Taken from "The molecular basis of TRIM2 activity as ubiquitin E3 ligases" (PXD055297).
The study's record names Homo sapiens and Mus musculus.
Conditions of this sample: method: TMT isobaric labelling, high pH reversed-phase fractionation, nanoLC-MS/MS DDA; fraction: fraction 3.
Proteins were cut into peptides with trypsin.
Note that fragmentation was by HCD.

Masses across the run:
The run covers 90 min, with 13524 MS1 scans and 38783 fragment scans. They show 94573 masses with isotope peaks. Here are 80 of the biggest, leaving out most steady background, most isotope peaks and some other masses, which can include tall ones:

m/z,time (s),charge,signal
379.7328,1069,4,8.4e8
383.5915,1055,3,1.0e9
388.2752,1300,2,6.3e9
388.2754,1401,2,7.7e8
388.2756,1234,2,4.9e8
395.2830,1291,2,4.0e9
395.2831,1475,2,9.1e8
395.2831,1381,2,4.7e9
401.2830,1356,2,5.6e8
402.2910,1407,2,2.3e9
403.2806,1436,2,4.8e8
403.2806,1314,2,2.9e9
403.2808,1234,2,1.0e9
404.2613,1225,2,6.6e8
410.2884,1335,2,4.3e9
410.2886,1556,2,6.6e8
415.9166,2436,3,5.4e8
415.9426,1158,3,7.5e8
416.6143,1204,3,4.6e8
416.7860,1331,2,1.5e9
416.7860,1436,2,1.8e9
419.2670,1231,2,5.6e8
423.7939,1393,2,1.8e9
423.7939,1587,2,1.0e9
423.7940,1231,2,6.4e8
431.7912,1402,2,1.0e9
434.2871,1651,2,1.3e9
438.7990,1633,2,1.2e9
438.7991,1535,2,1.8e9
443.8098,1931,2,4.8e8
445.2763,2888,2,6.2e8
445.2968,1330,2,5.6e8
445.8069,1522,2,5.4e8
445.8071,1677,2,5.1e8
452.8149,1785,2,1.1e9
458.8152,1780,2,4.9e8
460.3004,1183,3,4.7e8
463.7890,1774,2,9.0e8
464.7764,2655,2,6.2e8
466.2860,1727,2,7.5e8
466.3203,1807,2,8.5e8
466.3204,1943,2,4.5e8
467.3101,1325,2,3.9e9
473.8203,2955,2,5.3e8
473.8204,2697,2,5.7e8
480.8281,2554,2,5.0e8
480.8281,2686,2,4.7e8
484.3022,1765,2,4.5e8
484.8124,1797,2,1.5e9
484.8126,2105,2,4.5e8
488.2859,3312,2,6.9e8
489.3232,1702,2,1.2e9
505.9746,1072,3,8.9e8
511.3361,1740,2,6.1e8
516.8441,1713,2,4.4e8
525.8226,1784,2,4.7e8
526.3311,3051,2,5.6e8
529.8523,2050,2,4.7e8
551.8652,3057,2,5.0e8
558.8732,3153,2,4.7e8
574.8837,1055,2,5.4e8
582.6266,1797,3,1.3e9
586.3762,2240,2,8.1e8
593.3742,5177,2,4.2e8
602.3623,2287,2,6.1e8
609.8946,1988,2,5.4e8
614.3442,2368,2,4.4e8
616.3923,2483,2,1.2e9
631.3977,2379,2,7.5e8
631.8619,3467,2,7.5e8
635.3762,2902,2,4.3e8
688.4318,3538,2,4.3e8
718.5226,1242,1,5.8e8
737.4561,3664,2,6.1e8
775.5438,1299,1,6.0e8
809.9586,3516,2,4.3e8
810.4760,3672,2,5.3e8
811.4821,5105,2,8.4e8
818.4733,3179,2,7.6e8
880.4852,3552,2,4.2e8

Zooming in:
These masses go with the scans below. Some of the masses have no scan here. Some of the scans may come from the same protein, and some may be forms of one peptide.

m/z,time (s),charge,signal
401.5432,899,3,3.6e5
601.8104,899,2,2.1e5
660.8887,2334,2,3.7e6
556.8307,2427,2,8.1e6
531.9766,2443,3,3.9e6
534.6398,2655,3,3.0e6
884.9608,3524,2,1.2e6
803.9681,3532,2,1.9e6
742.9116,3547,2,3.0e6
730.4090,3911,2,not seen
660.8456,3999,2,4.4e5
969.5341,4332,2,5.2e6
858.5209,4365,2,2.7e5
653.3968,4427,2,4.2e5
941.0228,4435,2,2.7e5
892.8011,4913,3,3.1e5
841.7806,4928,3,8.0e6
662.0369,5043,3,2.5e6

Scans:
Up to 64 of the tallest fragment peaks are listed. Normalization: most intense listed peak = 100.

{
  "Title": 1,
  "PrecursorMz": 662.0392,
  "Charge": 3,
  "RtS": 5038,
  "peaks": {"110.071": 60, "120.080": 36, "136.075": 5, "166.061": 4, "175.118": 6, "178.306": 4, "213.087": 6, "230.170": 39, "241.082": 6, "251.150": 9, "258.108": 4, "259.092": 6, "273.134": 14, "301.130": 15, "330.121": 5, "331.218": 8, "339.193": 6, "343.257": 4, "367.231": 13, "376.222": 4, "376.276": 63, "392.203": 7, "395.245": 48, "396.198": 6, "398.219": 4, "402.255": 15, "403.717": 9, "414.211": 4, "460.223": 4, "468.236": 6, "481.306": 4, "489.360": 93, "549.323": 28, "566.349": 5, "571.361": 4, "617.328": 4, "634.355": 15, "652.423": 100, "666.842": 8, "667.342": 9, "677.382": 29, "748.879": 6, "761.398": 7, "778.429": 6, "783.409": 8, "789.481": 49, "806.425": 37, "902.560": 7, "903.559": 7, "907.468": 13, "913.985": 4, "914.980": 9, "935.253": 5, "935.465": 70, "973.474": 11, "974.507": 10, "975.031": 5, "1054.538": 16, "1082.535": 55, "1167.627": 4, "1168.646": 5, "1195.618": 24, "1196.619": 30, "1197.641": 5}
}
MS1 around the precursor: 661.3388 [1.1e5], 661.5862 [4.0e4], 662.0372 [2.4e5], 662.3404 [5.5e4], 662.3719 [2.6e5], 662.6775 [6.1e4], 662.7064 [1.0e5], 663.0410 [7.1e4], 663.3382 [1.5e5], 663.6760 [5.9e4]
Peak annotations: 110.071 (immonium H), 120.080 (immonium F), 136.075 (immonium Y), 230.170 (cleaved tag), 241.082 (int EE-H2O), 251.150 (int IH), 258.108 (int QE), 259.092 (int EE), 273.134 (int HY-CO), 301.130 (int HY), 331.218 (b1), 376.276 (y1), 395.245 (y4++), 398.219 (int FIH), 402.255 (b2), 414.211 (int IHY), 489.360 (y2), 549.323 (b3), 652.423 (y3), 666.842 (b9++), 667.342 (b9++ isotope), 677.382 (b4), 778.429 (a5), 783.409 (y10-NH3++), 789.481 (y4), 806.425 (b5), 902.560 (y5), 903.559 (y5 isotope), 907.468 (a6), 935.465 (b6), 1054.538 (a7), 1082.535 (b7), 1167.627 (a8), 1195.618 (b8), 1196.619 (b8 isotope)
Possible identities:
#1 (+229.16)-TAFQEEFIHYLK(+229.16) (prob. 0.99)

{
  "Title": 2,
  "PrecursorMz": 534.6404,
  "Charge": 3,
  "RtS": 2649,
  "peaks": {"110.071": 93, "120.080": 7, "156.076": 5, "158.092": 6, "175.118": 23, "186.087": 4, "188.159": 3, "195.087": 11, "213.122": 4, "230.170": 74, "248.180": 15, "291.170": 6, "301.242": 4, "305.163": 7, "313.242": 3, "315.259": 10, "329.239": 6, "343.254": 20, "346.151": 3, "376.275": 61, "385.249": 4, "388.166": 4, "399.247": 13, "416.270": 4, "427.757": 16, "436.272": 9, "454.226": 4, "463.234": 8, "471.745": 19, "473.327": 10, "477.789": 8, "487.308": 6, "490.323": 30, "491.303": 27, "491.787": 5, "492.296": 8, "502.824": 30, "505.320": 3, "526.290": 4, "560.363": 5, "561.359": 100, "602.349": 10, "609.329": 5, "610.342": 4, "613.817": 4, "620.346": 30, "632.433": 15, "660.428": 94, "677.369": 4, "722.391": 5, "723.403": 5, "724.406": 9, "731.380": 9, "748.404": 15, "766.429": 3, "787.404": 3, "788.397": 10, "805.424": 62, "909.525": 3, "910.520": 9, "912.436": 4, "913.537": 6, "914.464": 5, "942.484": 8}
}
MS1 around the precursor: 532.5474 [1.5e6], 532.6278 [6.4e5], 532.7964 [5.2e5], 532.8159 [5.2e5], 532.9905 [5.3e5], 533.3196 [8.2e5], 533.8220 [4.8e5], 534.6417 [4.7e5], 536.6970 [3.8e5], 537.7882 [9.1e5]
Peak annotations: 110.071 (immonium H), 120.080 (immonium F), 158.092 (int GQ-CO), 186.087 (int GQ), 195.087 (int HG), 230.170 (cleaved tag), 315.259 (a1), 343.254 (b1), 376.275 (y1), 399.247 (b5++), 427.757 (b6++), 463.234 (y6-NH3++), 471.745 (y6++), 490.323 (b2), 491.303 (y2), 491.787 (b7++), 561.359 (b3), 613.817 (b9++), 620.346 (y3), 632.433 (a4), 660.428 (b4), 731.380 (y4-NH3), 748.404 (y4), 788.397 (y5-NH3), 805.424 (y5), 942.484 (y6)
Possible identities:
#1 (+229.16)-IFAVHGQEDK(+229.16) (prob. 0.99)

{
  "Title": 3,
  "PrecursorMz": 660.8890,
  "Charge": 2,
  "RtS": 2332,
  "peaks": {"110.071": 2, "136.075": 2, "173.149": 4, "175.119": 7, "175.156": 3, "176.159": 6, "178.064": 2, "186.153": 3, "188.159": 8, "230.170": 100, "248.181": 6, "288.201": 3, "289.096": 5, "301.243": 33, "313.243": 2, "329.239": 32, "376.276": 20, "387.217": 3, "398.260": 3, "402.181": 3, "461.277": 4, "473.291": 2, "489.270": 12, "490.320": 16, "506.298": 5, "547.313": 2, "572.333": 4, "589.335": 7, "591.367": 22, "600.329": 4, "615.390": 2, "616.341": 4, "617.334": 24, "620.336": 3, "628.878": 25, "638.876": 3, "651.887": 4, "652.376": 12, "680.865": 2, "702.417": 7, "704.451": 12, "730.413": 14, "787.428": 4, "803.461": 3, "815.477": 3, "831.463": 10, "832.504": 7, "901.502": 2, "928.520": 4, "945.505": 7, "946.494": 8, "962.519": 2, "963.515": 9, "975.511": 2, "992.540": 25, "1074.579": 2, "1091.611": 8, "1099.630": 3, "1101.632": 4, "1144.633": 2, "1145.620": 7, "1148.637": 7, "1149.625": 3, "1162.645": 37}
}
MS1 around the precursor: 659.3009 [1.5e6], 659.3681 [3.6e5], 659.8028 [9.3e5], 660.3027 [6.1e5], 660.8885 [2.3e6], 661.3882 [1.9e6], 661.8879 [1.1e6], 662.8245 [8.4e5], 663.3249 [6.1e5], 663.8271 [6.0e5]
Peak annotations: 230.170 (cleaved tag), 289.096 (int C(+57.02)Q), 301.243 (a1), 329.239 (b1), 376.276 (y1), 402.181 (int C(+57.02)QL), 461.277 (a2), 473.291 (y2-NH3), 489.270 (b2), 490.320 (y2), 589.335 (a3), 591.367 (y3), 617.334 (b3), 651.887 (precursor-H2O++), 652.376 (precursor-NH3++), 702.417 (a4), 704.451 (y4), 730.413 (b4), 803.461 (a5), 815.477 (y5-NH3), 831.463 (b5), 832.504 (y5), 945.505 (b6), 975.511 (y6-NH3), 992.540 (y6)
Possible identities:
#1 (+229.16)-VC(+57.02)QLTNK(+229.16) (prob. 0.99)

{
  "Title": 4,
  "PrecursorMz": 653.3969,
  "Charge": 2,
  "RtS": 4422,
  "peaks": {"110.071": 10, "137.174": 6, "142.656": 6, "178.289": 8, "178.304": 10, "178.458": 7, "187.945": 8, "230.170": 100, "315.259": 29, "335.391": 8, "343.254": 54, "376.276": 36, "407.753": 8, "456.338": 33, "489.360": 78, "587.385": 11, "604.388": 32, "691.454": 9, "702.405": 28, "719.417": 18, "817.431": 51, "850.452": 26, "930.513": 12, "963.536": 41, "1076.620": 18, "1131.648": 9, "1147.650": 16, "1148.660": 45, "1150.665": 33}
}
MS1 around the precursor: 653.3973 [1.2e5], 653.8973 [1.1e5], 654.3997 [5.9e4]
Peak annotations: 230.170 (cleaved tag), 315.259 (a1), 343.254 (b1), 376.276 (y1), 456.338 (b2), 489.360 (y2), 604.388 (y3), 702.405 (b4), 719.417 (y4), 817.431 (b5), 850.452 (y5), 930.513 (b6), 963.536 (y6)
Possible identities:
#1 (+229.16)-LLMDDLK(+229.16) (prob. 0.99)

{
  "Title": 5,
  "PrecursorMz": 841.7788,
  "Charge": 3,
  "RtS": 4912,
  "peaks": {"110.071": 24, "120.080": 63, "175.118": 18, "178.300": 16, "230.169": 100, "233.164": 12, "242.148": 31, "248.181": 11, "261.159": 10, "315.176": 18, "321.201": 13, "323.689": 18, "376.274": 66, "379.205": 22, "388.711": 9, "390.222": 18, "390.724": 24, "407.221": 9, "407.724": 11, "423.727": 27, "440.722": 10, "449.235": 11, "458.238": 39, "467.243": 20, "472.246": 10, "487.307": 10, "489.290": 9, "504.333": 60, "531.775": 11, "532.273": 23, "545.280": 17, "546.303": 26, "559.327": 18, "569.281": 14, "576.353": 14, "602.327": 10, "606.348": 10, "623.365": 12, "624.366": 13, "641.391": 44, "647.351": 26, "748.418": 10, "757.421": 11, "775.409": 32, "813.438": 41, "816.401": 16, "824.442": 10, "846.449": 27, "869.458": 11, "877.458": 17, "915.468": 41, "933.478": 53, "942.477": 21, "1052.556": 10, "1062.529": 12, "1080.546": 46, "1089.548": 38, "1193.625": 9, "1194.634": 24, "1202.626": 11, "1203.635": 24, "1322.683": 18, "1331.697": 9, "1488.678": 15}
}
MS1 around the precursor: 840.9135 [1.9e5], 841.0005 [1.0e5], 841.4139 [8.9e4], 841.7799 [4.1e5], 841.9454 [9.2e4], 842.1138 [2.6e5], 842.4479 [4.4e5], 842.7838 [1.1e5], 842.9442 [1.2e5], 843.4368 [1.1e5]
Peak annotations: 110.071 (immonium H), 120.080 (immonium F), 230.169 (cleaved tag), 233.164 (int FL-CO), 242.148 (int LQ), 261.159 (int FL), 321.201 (y3++), 376.274 (y1), 407.221 (y5++), 487.307 (y2-NH3), 489.290 (b3), 504.333 (y2), 545.280 (y7++), 546.303 (b4), 624.366 (y3-NH3), 641.391 (y3), 647.351 (b5), 775.409 (b6), 813.438 (y5), 846.449 (b7), 915.468 (b8-H2O), 933.478 (b8), 942.477 (y6), 1052.556 (a9), 1062.529 (b9-H2O), 1080.546 (b9), 1089.548 (y7), 1193.625 (b10), 1202.626 (y8)
Possible identities:
#1 (+229.16)-GTTGTQASFLQLFEGDHQK(+229.16) (prob. 0.99)

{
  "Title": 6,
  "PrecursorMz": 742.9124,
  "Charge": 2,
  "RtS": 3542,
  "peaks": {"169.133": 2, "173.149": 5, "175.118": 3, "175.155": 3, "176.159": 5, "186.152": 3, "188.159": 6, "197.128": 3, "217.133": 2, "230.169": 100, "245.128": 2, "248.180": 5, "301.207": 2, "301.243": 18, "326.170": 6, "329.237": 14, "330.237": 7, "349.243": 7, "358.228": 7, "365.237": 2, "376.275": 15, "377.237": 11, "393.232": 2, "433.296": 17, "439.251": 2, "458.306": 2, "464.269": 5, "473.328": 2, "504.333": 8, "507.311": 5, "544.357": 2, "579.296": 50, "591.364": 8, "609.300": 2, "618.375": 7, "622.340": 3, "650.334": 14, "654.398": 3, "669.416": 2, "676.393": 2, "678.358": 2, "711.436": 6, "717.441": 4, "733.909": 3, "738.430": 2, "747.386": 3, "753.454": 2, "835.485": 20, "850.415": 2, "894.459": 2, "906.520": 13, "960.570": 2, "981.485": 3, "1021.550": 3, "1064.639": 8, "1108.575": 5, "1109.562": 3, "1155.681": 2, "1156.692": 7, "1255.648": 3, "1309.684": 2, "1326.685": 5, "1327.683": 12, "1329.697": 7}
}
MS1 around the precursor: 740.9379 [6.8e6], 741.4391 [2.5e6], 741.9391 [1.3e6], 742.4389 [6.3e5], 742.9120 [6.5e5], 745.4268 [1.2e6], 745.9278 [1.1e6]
Peak annotations: 230.169 (cleaved tag), 349.243 (a1), 376.275 (y1), 377.237 (b1), 433.296 (y2), 464.269 (b2), 504.333 (y3), 579.296 (b3), 591.364 (y4), 622.340 (a4), 650.334 (b4), 733.909 (precursor-H2O++), 738.430 (y5), 747.386 (b5), 835.485 (y6), 894.459 (b6), 906.520 (y7), 981.485 (b7), 1021.550 (y8), 1108.575 (y9)
Possible identities:
#1 (+229.16)-FSDAPFSAGK(+229.16) (prob. 0.99)

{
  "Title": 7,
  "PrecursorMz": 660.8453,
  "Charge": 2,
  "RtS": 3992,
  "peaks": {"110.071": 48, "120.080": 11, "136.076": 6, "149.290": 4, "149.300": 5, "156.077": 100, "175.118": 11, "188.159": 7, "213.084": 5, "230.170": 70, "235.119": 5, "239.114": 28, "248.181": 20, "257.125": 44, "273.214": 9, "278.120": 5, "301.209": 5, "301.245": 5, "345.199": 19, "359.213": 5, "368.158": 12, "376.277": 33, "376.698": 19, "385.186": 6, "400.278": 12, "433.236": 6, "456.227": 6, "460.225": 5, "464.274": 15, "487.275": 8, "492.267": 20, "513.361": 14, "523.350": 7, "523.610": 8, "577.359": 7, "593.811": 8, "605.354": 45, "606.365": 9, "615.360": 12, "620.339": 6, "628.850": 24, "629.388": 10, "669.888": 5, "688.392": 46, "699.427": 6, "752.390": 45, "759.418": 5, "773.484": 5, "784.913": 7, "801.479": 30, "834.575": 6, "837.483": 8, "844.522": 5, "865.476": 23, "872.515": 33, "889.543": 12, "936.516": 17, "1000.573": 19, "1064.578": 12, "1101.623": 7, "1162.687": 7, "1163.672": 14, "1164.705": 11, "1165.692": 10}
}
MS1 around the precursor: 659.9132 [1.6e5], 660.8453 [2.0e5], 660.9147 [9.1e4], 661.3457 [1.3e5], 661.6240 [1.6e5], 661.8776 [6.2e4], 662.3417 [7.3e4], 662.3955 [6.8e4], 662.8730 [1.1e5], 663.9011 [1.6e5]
Peak annotations: 110.071 (immonium H), 120.080 (immonium F), 156.077 (y1), 230.170 (cleaved tag), 239.114 (y2-H2O), 257.125 (y2), 345.199 (b1), 368.158 (y3-NH3), 385.186 (y3), 456.227 (y4), 460.225 (int M(+15.99)LAQ), 464.274 (a2), 492.267 (b2), 577.359 (a3), 605.354 (b3), 628.850 (precursor-CH4SO++), 688.392 (b4-CH4SO), 752.390 (b4), 801.479 (b5-CH4SO), 837.483 (a5), 865.476 (b5), 872.515 (b6-CH4SO), 936.516 (b6), 1000.573 (b7-CH4SO), 1064.578 (b7), 1101.623 (b8-CH4SO)
Possible identities:
#1 (+229.16)-DFLM(+15.99)LAQTH (prob. 0.99)

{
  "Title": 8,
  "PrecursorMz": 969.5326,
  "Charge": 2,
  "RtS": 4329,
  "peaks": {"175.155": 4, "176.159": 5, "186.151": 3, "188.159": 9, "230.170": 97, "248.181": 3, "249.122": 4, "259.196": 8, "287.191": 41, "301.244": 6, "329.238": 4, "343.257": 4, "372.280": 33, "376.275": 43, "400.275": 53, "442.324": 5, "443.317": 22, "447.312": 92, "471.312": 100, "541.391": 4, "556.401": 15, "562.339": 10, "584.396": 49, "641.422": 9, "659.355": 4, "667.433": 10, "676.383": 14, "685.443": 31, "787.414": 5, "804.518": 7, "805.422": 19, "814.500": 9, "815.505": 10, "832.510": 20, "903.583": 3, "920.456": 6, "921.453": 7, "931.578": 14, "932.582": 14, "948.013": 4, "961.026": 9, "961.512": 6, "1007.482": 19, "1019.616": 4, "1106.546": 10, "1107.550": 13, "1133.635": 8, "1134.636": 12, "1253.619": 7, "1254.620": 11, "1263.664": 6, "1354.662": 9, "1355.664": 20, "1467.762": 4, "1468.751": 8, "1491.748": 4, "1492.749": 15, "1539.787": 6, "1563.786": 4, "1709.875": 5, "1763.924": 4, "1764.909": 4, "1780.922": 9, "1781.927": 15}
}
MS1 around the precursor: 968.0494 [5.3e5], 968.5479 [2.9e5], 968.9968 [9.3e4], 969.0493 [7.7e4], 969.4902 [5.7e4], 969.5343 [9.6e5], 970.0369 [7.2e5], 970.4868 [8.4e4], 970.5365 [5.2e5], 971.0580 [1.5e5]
Peak annotations: 230.170 (cleaved tag), 249.122 (int TF), 259.196 (a1), 287.191 (b1), 372.280 (a2), 376.275 (y1), 400.275 (b2), 443.317 (a3), 447.312 (y2), 471.312 (b3), 556.401 (a4), 562.339 (y3), 584.396 (b4), 659.355 (y4-NH3), 667.433 (b5-H2O), 676.383 (y4), 685.443 (b5), 787.414 (y5-H2O), 804.518 (a6), 805.422 (y5), 814.500 (b6-H2O), 832.510 (b6), 903.583 (a7), 920.456 (y6), 921.453 (y6 isotope), 931.578 (b7), 932.582 (b7 isotope), 961.026 (precursor-NH3++), 1007.482 (y7), 1106.546 (y8), 1107.550 (y8 isotope), 1133.635 (b9), 1253.619 (y9), 1354.662 (y10), 1467.762 (y11), 1491.748 (b12)
Possible identities:
#1 (+229.16)-GLAITFVSDENDAK(+229.16) (prob. 0.99)

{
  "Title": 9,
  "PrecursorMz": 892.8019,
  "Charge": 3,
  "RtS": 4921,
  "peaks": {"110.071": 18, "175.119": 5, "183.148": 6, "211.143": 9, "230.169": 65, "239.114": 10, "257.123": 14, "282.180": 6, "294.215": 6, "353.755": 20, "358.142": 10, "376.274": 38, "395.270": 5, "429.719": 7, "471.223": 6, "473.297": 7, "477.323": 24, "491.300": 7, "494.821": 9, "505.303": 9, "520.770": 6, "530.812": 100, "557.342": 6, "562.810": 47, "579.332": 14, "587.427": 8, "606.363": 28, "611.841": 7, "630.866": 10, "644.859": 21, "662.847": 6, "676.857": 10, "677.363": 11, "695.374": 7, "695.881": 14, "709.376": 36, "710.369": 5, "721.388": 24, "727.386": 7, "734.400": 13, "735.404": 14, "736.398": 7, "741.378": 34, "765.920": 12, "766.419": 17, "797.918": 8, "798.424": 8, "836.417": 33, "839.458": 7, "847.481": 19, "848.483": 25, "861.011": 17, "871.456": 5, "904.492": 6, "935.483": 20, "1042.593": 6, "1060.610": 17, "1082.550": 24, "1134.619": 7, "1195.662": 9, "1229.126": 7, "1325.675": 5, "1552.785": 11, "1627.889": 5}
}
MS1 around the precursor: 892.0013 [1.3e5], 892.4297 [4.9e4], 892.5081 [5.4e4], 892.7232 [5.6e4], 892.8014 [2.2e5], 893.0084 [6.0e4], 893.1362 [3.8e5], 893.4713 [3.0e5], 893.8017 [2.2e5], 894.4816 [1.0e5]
Peak annotations: 230.169 (cleaved tag), 294.215 (b1++), 358.142 (int PME), 376.274 (y1), 471.223 (int PMEI), 477.323 (y2), 505.303 (b4++), 562.810 (b5++), 587.427 (b1), 606.363 (y3), 662.847 (y9++), 676.857 (b7++), 677.363 (b7++ isotope), 721.388 (y4), 741.378 (b8++), 797.918 (b9++), 798.424 (b9++ isotope), 836.417 (y5), 871.456 (b10++), 935.483 (y6), 1060.610 (b5-CH4SO), 1082.550 (y7), 1552.785 (y11)
Possible identities:
#1 (+229.16)-K(+229.16)FM(+15.99)QDPMEIFVDDETK(+229.16) (prob. 0.99)

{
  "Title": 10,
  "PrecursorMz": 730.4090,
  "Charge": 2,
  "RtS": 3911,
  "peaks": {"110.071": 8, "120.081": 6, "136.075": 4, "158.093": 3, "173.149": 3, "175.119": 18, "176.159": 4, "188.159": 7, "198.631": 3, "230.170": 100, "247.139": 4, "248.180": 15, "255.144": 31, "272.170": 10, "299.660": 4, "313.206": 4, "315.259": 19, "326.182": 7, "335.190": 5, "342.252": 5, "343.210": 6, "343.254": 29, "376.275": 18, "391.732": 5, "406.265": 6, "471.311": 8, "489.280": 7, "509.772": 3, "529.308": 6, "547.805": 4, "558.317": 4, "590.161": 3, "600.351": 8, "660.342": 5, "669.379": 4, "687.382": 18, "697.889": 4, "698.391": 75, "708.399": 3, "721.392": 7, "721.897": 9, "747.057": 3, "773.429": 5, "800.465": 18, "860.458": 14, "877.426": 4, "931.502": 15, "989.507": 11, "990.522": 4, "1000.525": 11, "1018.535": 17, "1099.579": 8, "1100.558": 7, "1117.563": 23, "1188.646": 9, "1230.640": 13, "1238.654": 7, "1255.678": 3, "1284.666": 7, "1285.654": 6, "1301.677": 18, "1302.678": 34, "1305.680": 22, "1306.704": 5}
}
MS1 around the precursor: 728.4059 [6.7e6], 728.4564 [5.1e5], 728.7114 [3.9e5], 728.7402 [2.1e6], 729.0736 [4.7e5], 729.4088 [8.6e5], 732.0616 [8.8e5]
Peak annotations: 158.093 (y1-NH3), 175.119 (y1), 230.170 (cleaved tag), 255.144 (y2-NH3), 272.170 (y2), 315.259 (a1), 326.182 (y3-NH3), 343.210 (y3), 343.254 (b1), 471.311 (b2), 529.308 (y5), 600.351 (b3), 660.342 (y6), 669.379 (b4-H2O), 687.382 (b4), 721.392 (precursor-H2O++), 721.897 (precursor-NH3++), 773.429 (y7), 800.465 (b5), 860.458 (y8), 931.502 (b6), 989.507 (y9), 1000.525 (b7-H2O), 1018.535 (b7), 1099.579 (b8-H2O), 1117.563 (y10), 1188.646 (b9)
Possible identities:
#1 (+229.16)-LQESLMSVAPR (prob. 0.99)

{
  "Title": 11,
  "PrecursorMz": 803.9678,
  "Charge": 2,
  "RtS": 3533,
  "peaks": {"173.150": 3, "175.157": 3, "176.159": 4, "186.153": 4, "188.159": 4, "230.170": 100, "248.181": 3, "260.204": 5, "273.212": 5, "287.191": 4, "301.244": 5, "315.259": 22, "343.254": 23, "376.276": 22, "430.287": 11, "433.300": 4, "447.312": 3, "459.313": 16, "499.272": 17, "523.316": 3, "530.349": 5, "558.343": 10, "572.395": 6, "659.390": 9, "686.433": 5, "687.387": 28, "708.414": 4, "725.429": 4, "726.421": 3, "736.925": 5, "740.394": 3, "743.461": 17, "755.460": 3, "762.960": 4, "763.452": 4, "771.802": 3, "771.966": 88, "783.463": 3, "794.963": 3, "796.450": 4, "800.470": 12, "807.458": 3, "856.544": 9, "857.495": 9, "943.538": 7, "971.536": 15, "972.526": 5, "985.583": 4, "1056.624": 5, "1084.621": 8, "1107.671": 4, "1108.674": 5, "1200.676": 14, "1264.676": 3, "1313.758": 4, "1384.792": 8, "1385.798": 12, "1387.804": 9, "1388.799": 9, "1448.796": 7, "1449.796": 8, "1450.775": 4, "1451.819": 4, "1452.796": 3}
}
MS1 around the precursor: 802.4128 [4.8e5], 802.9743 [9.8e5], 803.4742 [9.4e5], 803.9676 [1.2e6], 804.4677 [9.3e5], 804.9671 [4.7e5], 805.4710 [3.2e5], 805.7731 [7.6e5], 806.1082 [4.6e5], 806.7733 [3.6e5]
Peak annotations: 230.170 (cleaved tag), 315.259 (a1), 343.254 (b1), 376.276 (y1), 430.287 (b2), 459.313 (y2-CH4SO), 523.316 (y2), 530.349 (a3), 558.343 (b3), 572.395 (y3-CH4SO), 659.390 (a4), 687.387 (b4), 743.461 (y5-CH4SO), 771.966 (precursor-CH4SO++), 794.963 (precursor-H2O++), 800.470 (b5), 807.458 (y5), 856.544 (y6-CH4SO), 857.495 (b6), 943.538 (a7), 971.536 (b7), 985.583 (y7-CH4SO), 1056.624 (a8), 1084.621 (b8), 1200.676 (y9-CH4SO), 1264.676 (y9)
Possible identities:
#1 (+229.16)-ISQEIGNLM(+15.99)K(+229.16) (prob. 0.99)

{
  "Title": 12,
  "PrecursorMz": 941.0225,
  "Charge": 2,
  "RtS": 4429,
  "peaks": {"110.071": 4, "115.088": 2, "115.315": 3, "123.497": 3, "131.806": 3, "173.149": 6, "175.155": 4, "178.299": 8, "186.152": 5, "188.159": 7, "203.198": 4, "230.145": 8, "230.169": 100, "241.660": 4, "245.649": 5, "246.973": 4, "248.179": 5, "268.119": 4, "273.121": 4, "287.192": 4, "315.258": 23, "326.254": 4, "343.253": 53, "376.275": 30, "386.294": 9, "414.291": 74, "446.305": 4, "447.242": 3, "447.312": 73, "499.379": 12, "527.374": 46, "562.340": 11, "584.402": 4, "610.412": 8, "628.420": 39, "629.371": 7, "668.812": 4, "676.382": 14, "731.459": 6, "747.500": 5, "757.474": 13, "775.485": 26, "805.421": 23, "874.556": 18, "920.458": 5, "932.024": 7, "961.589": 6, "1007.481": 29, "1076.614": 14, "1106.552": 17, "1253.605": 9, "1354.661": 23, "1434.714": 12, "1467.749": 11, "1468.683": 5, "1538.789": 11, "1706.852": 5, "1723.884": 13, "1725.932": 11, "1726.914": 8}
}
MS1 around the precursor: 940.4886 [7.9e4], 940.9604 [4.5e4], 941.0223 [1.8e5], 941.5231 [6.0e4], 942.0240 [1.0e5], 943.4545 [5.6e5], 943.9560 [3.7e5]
Against scan 8, the neutral mass is about 57.02 Da lighter. The peaks in common include that scan's y4, y5, y6, y7, y8, y9, y10 and y11. Shifted by that mass: that scan's b2 to 343.253 (b1 here), b3 to 414.291 (b2 here), b4 to 527.374 (b3 here), b5 to 628.420 (b4 here), b6 to 775.485 (b5 here).
Peak annotations: 230.169 (cleaved tag), 315.258 (a1), 343.253 (b1), 376.275 (y1), 386.294 (a2), 414.291 (b2), 447.312 (y2), 499.379 (a3), 527.374 (b3), 562.340 (y3), 610.412 (b4-H2O), 628.420 (b4), 676.382 (y4), 757.474 (b5-H2O), 775.485 (b5), 805.421 (y5), 874.556 (b6), 920.458 (y6), 932.024 (precursor-H2O++), 961.589 (b7), 1007.481 (y7), 1076.614 (b8), 1106.552 (y8), 1253.605 (y9), 1354.661 (y10), 1434.714 (b11), 1467.749 (y11), 1538.789 (y12)
Possible identities:
#1 (+229.16)-LAITFVSDENDAK(+229.16) (prob. 0.99)

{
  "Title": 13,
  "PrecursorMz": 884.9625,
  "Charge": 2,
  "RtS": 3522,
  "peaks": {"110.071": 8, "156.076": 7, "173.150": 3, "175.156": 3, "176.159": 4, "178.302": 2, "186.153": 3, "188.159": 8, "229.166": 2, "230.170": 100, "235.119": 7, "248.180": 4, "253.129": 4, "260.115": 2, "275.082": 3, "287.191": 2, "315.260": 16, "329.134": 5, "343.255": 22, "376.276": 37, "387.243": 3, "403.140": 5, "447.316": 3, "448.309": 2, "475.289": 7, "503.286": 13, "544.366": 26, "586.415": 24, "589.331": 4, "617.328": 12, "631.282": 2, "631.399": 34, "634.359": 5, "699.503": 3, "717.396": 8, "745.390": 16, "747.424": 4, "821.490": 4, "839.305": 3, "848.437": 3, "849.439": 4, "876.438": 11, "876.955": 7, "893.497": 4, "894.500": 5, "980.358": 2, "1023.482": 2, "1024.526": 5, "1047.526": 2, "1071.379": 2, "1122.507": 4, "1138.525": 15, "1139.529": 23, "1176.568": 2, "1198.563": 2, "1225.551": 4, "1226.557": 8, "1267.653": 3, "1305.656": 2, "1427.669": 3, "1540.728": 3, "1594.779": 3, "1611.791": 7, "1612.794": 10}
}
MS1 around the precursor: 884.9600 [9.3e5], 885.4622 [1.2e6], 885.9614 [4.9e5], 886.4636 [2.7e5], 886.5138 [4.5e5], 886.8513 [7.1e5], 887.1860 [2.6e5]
Peak annotations: 230.170 (cleaved tag), 275.082 (int C(+57.02)N), 315.260 (a1), 343.255 (b1), 376.276 (y1), 403.140 (int C(+57.02)NQ), 447.316 (y2), 475.289 (a2), 503.286 (b2), 544.366 (y3), 589.331 (a3), 617.328 (b3), 631.399 (y4), 717.396 (a4), 745.390 (b4), 848.437 (a5), 876.438 (b5), 893.497 (y6), 1024.526 (y7), 1138.525 (b7), 1225.551 (b8)
Possible identities:
#1 (+229.16)-LC(+57.02)NQMFDSPAK(+229.16) (prob. 0.99)

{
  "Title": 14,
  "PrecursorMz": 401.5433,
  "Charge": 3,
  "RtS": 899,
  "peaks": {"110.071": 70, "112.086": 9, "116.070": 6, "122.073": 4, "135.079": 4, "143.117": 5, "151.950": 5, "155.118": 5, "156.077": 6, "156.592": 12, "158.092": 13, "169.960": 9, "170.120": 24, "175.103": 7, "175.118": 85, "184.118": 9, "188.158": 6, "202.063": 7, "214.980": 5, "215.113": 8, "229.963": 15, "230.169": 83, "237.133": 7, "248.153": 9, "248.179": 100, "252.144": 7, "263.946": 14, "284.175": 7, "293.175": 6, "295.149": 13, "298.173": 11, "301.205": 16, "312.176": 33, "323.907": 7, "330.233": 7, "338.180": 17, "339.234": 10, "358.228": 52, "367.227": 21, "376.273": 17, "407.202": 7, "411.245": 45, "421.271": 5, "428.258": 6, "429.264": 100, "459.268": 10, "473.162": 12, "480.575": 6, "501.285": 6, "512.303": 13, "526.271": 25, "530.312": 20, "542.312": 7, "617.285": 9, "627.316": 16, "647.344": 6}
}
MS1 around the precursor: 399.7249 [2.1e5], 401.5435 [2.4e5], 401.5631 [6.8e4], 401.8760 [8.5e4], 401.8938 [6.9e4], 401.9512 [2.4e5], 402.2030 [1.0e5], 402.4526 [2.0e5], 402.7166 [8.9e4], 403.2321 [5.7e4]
Peak annotations: 110.071 (immonium H), 112.086 (immonium R-NH3), 156.592 (y2++), 158.092 (y1-NH3), 175.118 (y1), 230.169 (cleaved tag), 237.133 (int VH), 295.149 (y2-NH3), 301.205 (b1), 312.176 (y2), 330.233 (a2), 358.228 (b2), 411.245 (y3), 429.264 (b3), 512.303 (b4-CH4SO), 526.271 (y4), 627.316 (y5)
Possible identities:
#1 (+229.16)-AGAM(+15.99)TDVHR (prob. 0.99)

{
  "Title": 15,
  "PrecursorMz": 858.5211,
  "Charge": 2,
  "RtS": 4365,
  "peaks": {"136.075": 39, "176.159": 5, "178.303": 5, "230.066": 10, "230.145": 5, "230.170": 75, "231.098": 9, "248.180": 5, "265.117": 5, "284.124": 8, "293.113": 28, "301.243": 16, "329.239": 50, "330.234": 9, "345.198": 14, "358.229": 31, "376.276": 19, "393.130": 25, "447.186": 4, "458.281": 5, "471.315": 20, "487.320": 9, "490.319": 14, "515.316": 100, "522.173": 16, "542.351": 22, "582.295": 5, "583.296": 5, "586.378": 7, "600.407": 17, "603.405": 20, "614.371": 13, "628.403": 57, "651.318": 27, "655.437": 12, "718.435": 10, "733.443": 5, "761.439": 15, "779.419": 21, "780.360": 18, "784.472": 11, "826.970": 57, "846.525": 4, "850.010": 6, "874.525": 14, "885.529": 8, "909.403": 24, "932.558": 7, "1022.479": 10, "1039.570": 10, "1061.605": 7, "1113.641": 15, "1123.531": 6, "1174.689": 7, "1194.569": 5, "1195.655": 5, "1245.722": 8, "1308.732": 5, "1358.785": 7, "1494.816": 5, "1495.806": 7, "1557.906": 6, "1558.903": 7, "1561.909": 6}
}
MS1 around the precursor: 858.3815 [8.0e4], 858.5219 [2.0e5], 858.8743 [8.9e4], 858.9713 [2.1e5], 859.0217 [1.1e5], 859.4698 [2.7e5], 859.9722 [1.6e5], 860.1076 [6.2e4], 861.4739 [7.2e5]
Peak annotations: 230.170 (cleaved tag), 330.234 (a1), 358.229 (b1), 376.276 (y1), 471.315 (b2), 490.319 (y2), 542.351 (b3), 586.378 (y3-NH3), 603.405 (y3), 614.371 (y9-H2O++), 655.437 (b4), 718.435 (y4), 784.472 (b5), 850.010 (precursor-NH3++), 885.529 (b6), 932.558 (y6), 1061.605 (y7), 1113.641 (b8), 1174.689 (y8), 1245.722 (y9), 1358.785 (y10)
Possible identities:
#1 (+229.16)-QLALETIDINK(+229.16) (prob. 0.99)

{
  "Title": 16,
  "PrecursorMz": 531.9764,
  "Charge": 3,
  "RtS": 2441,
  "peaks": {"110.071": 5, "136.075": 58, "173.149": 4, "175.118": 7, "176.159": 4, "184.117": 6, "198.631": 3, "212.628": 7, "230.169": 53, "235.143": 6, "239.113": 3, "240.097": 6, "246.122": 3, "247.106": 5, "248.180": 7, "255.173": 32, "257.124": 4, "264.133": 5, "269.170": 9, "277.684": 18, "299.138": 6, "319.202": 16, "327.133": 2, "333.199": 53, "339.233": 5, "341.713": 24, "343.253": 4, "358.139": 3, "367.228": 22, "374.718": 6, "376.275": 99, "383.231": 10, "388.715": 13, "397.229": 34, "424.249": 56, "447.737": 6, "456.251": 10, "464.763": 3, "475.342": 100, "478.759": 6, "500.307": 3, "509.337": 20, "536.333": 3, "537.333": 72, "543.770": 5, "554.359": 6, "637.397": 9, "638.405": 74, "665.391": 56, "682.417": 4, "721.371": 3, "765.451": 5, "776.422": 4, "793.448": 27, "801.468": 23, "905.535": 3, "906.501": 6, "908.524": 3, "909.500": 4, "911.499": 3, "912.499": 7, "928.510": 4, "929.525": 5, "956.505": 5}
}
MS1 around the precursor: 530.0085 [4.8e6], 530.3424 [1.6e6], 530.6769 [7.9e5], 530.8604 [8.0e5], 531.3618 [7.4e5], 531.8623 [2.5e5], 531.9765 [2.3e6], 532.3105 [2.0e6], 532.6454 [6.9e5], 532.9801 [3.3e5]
Peak annotations: 110.071 (immonium H), 136.075 (immonium Y), 184.117 (b1++), 212.628 (b2++), 230.169 (cleaved tag), 257.124 (int QQ), 269.170 (b3++), 299.138 (int YY-CO), 327.133 (int YY), 333.199 (b4++), 339.233 (a1), 367.228 (b1), 376.275 (y1), 388.715 (b5-NH3++), 397.229 (b5++), 424.249 (b2), 475.342 (y2), 478.759 (b6++), 509.337 (a3), 537.333 (b3), 637.397 (a4), 638.405 (y3), 665.391 (b4), 765.451 (a5), 776.422 (b5-NH3), 793.448 (b5), 801.468 (y4), 912.499 (y5-NH3), 928.510 (a6), 929.525 (y5), 956.505 (b6)
Possible identities:
#1 (+229.16)-HGLQQYYVK(+229.16) (prob. 0.99)

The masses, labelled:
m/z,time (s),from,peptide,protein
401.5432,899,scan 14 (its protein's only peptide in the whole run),(+229.16)-AGAM(+15.99)TDVHR,Nsmce1 (rests on one peptide)
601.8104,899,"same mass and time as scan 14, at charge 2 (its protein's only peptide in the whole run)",(+229.16)-AGAM(+15.99)TDVHR,Nsmce1 (rests on one peptide)
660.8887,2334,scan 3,(+229.16)-VC(+57.02)QLTNK(+229.16),Ncapg
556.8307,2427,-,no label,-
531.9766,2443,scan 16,(+229.16)-HGLQQYYVK(+229.16),Ddx39b (or a close relative)
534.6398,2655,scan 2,(+229.16)-IFAVHGQEDK(+229.16),Znf423
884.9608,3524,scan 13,(+229.16)-LC(+57.02)NQMFDSPAK(+229.16),Znf423
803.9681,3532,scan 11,(+229.16)-ISQEIGNLM(+15.99)K(+229.16),P3h1
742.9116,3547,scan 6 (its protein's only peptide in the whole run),(+229.16)-FSDAPFSAGK(+229.16),Pigx (rests on one peptide)
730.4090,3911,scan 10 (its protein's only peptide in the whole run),(+229.16)-LQESLMSVAPR,Abat (rests on one peptide)
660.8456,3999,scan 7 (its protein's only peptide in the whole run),(+229.16)-DFLM(+15.99)LAQTH,Osbp (rests on one peptide)
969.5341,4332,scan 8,(+229.16)-GLAITFVSDENDAK(+229.16),Ddx39b (or a close relative)
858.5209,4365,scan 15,(+229.16)-QLALETIDINK(+229.16),Sf3a2
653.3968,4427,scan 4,(+229.16)-LLMDDLK(+229.16),Acsl1
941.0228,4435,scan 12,(+229.16)-LAITFVSDENDAK(+229.16),Ddx39b (or a close relative)
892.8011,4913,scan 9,(+229.16)-K(+229.16)FM(+15.99)QDPMEIFVDDETK(+229.16),Ddx39b
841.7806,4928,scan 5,(+229.16)-GTTGTQASFLQLFEGDHQK(+229.16),Adsl
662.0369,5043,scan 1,(+229.16)-TAFQEEFIHYLK(+229.16),Ncapg

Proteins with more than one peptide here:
- Scans 1 and 3: 2 peptides of Non-SMC condensin I complex, subunit G (Ncapg, E9PWG6). These scans cover residues 42-53 and 118-124 of its 1004 residues.
- Scans 2 and 13: 2 peptides of Zinc finger protein 423 (Znf423, Q80TS5). These scans cover residues 1210-1220 and 1256-1265 of its 1292 residues.
- Scans 8, 9, 12 and 16: 4 peptides of Spliceosome RNA helicase Ddx39b (Ddx39b, Q9Z1N5). These scans cover residues 241-256, 260-268 and 385-398 of its 428 residues. 3 of the peptides could also come from a close relative.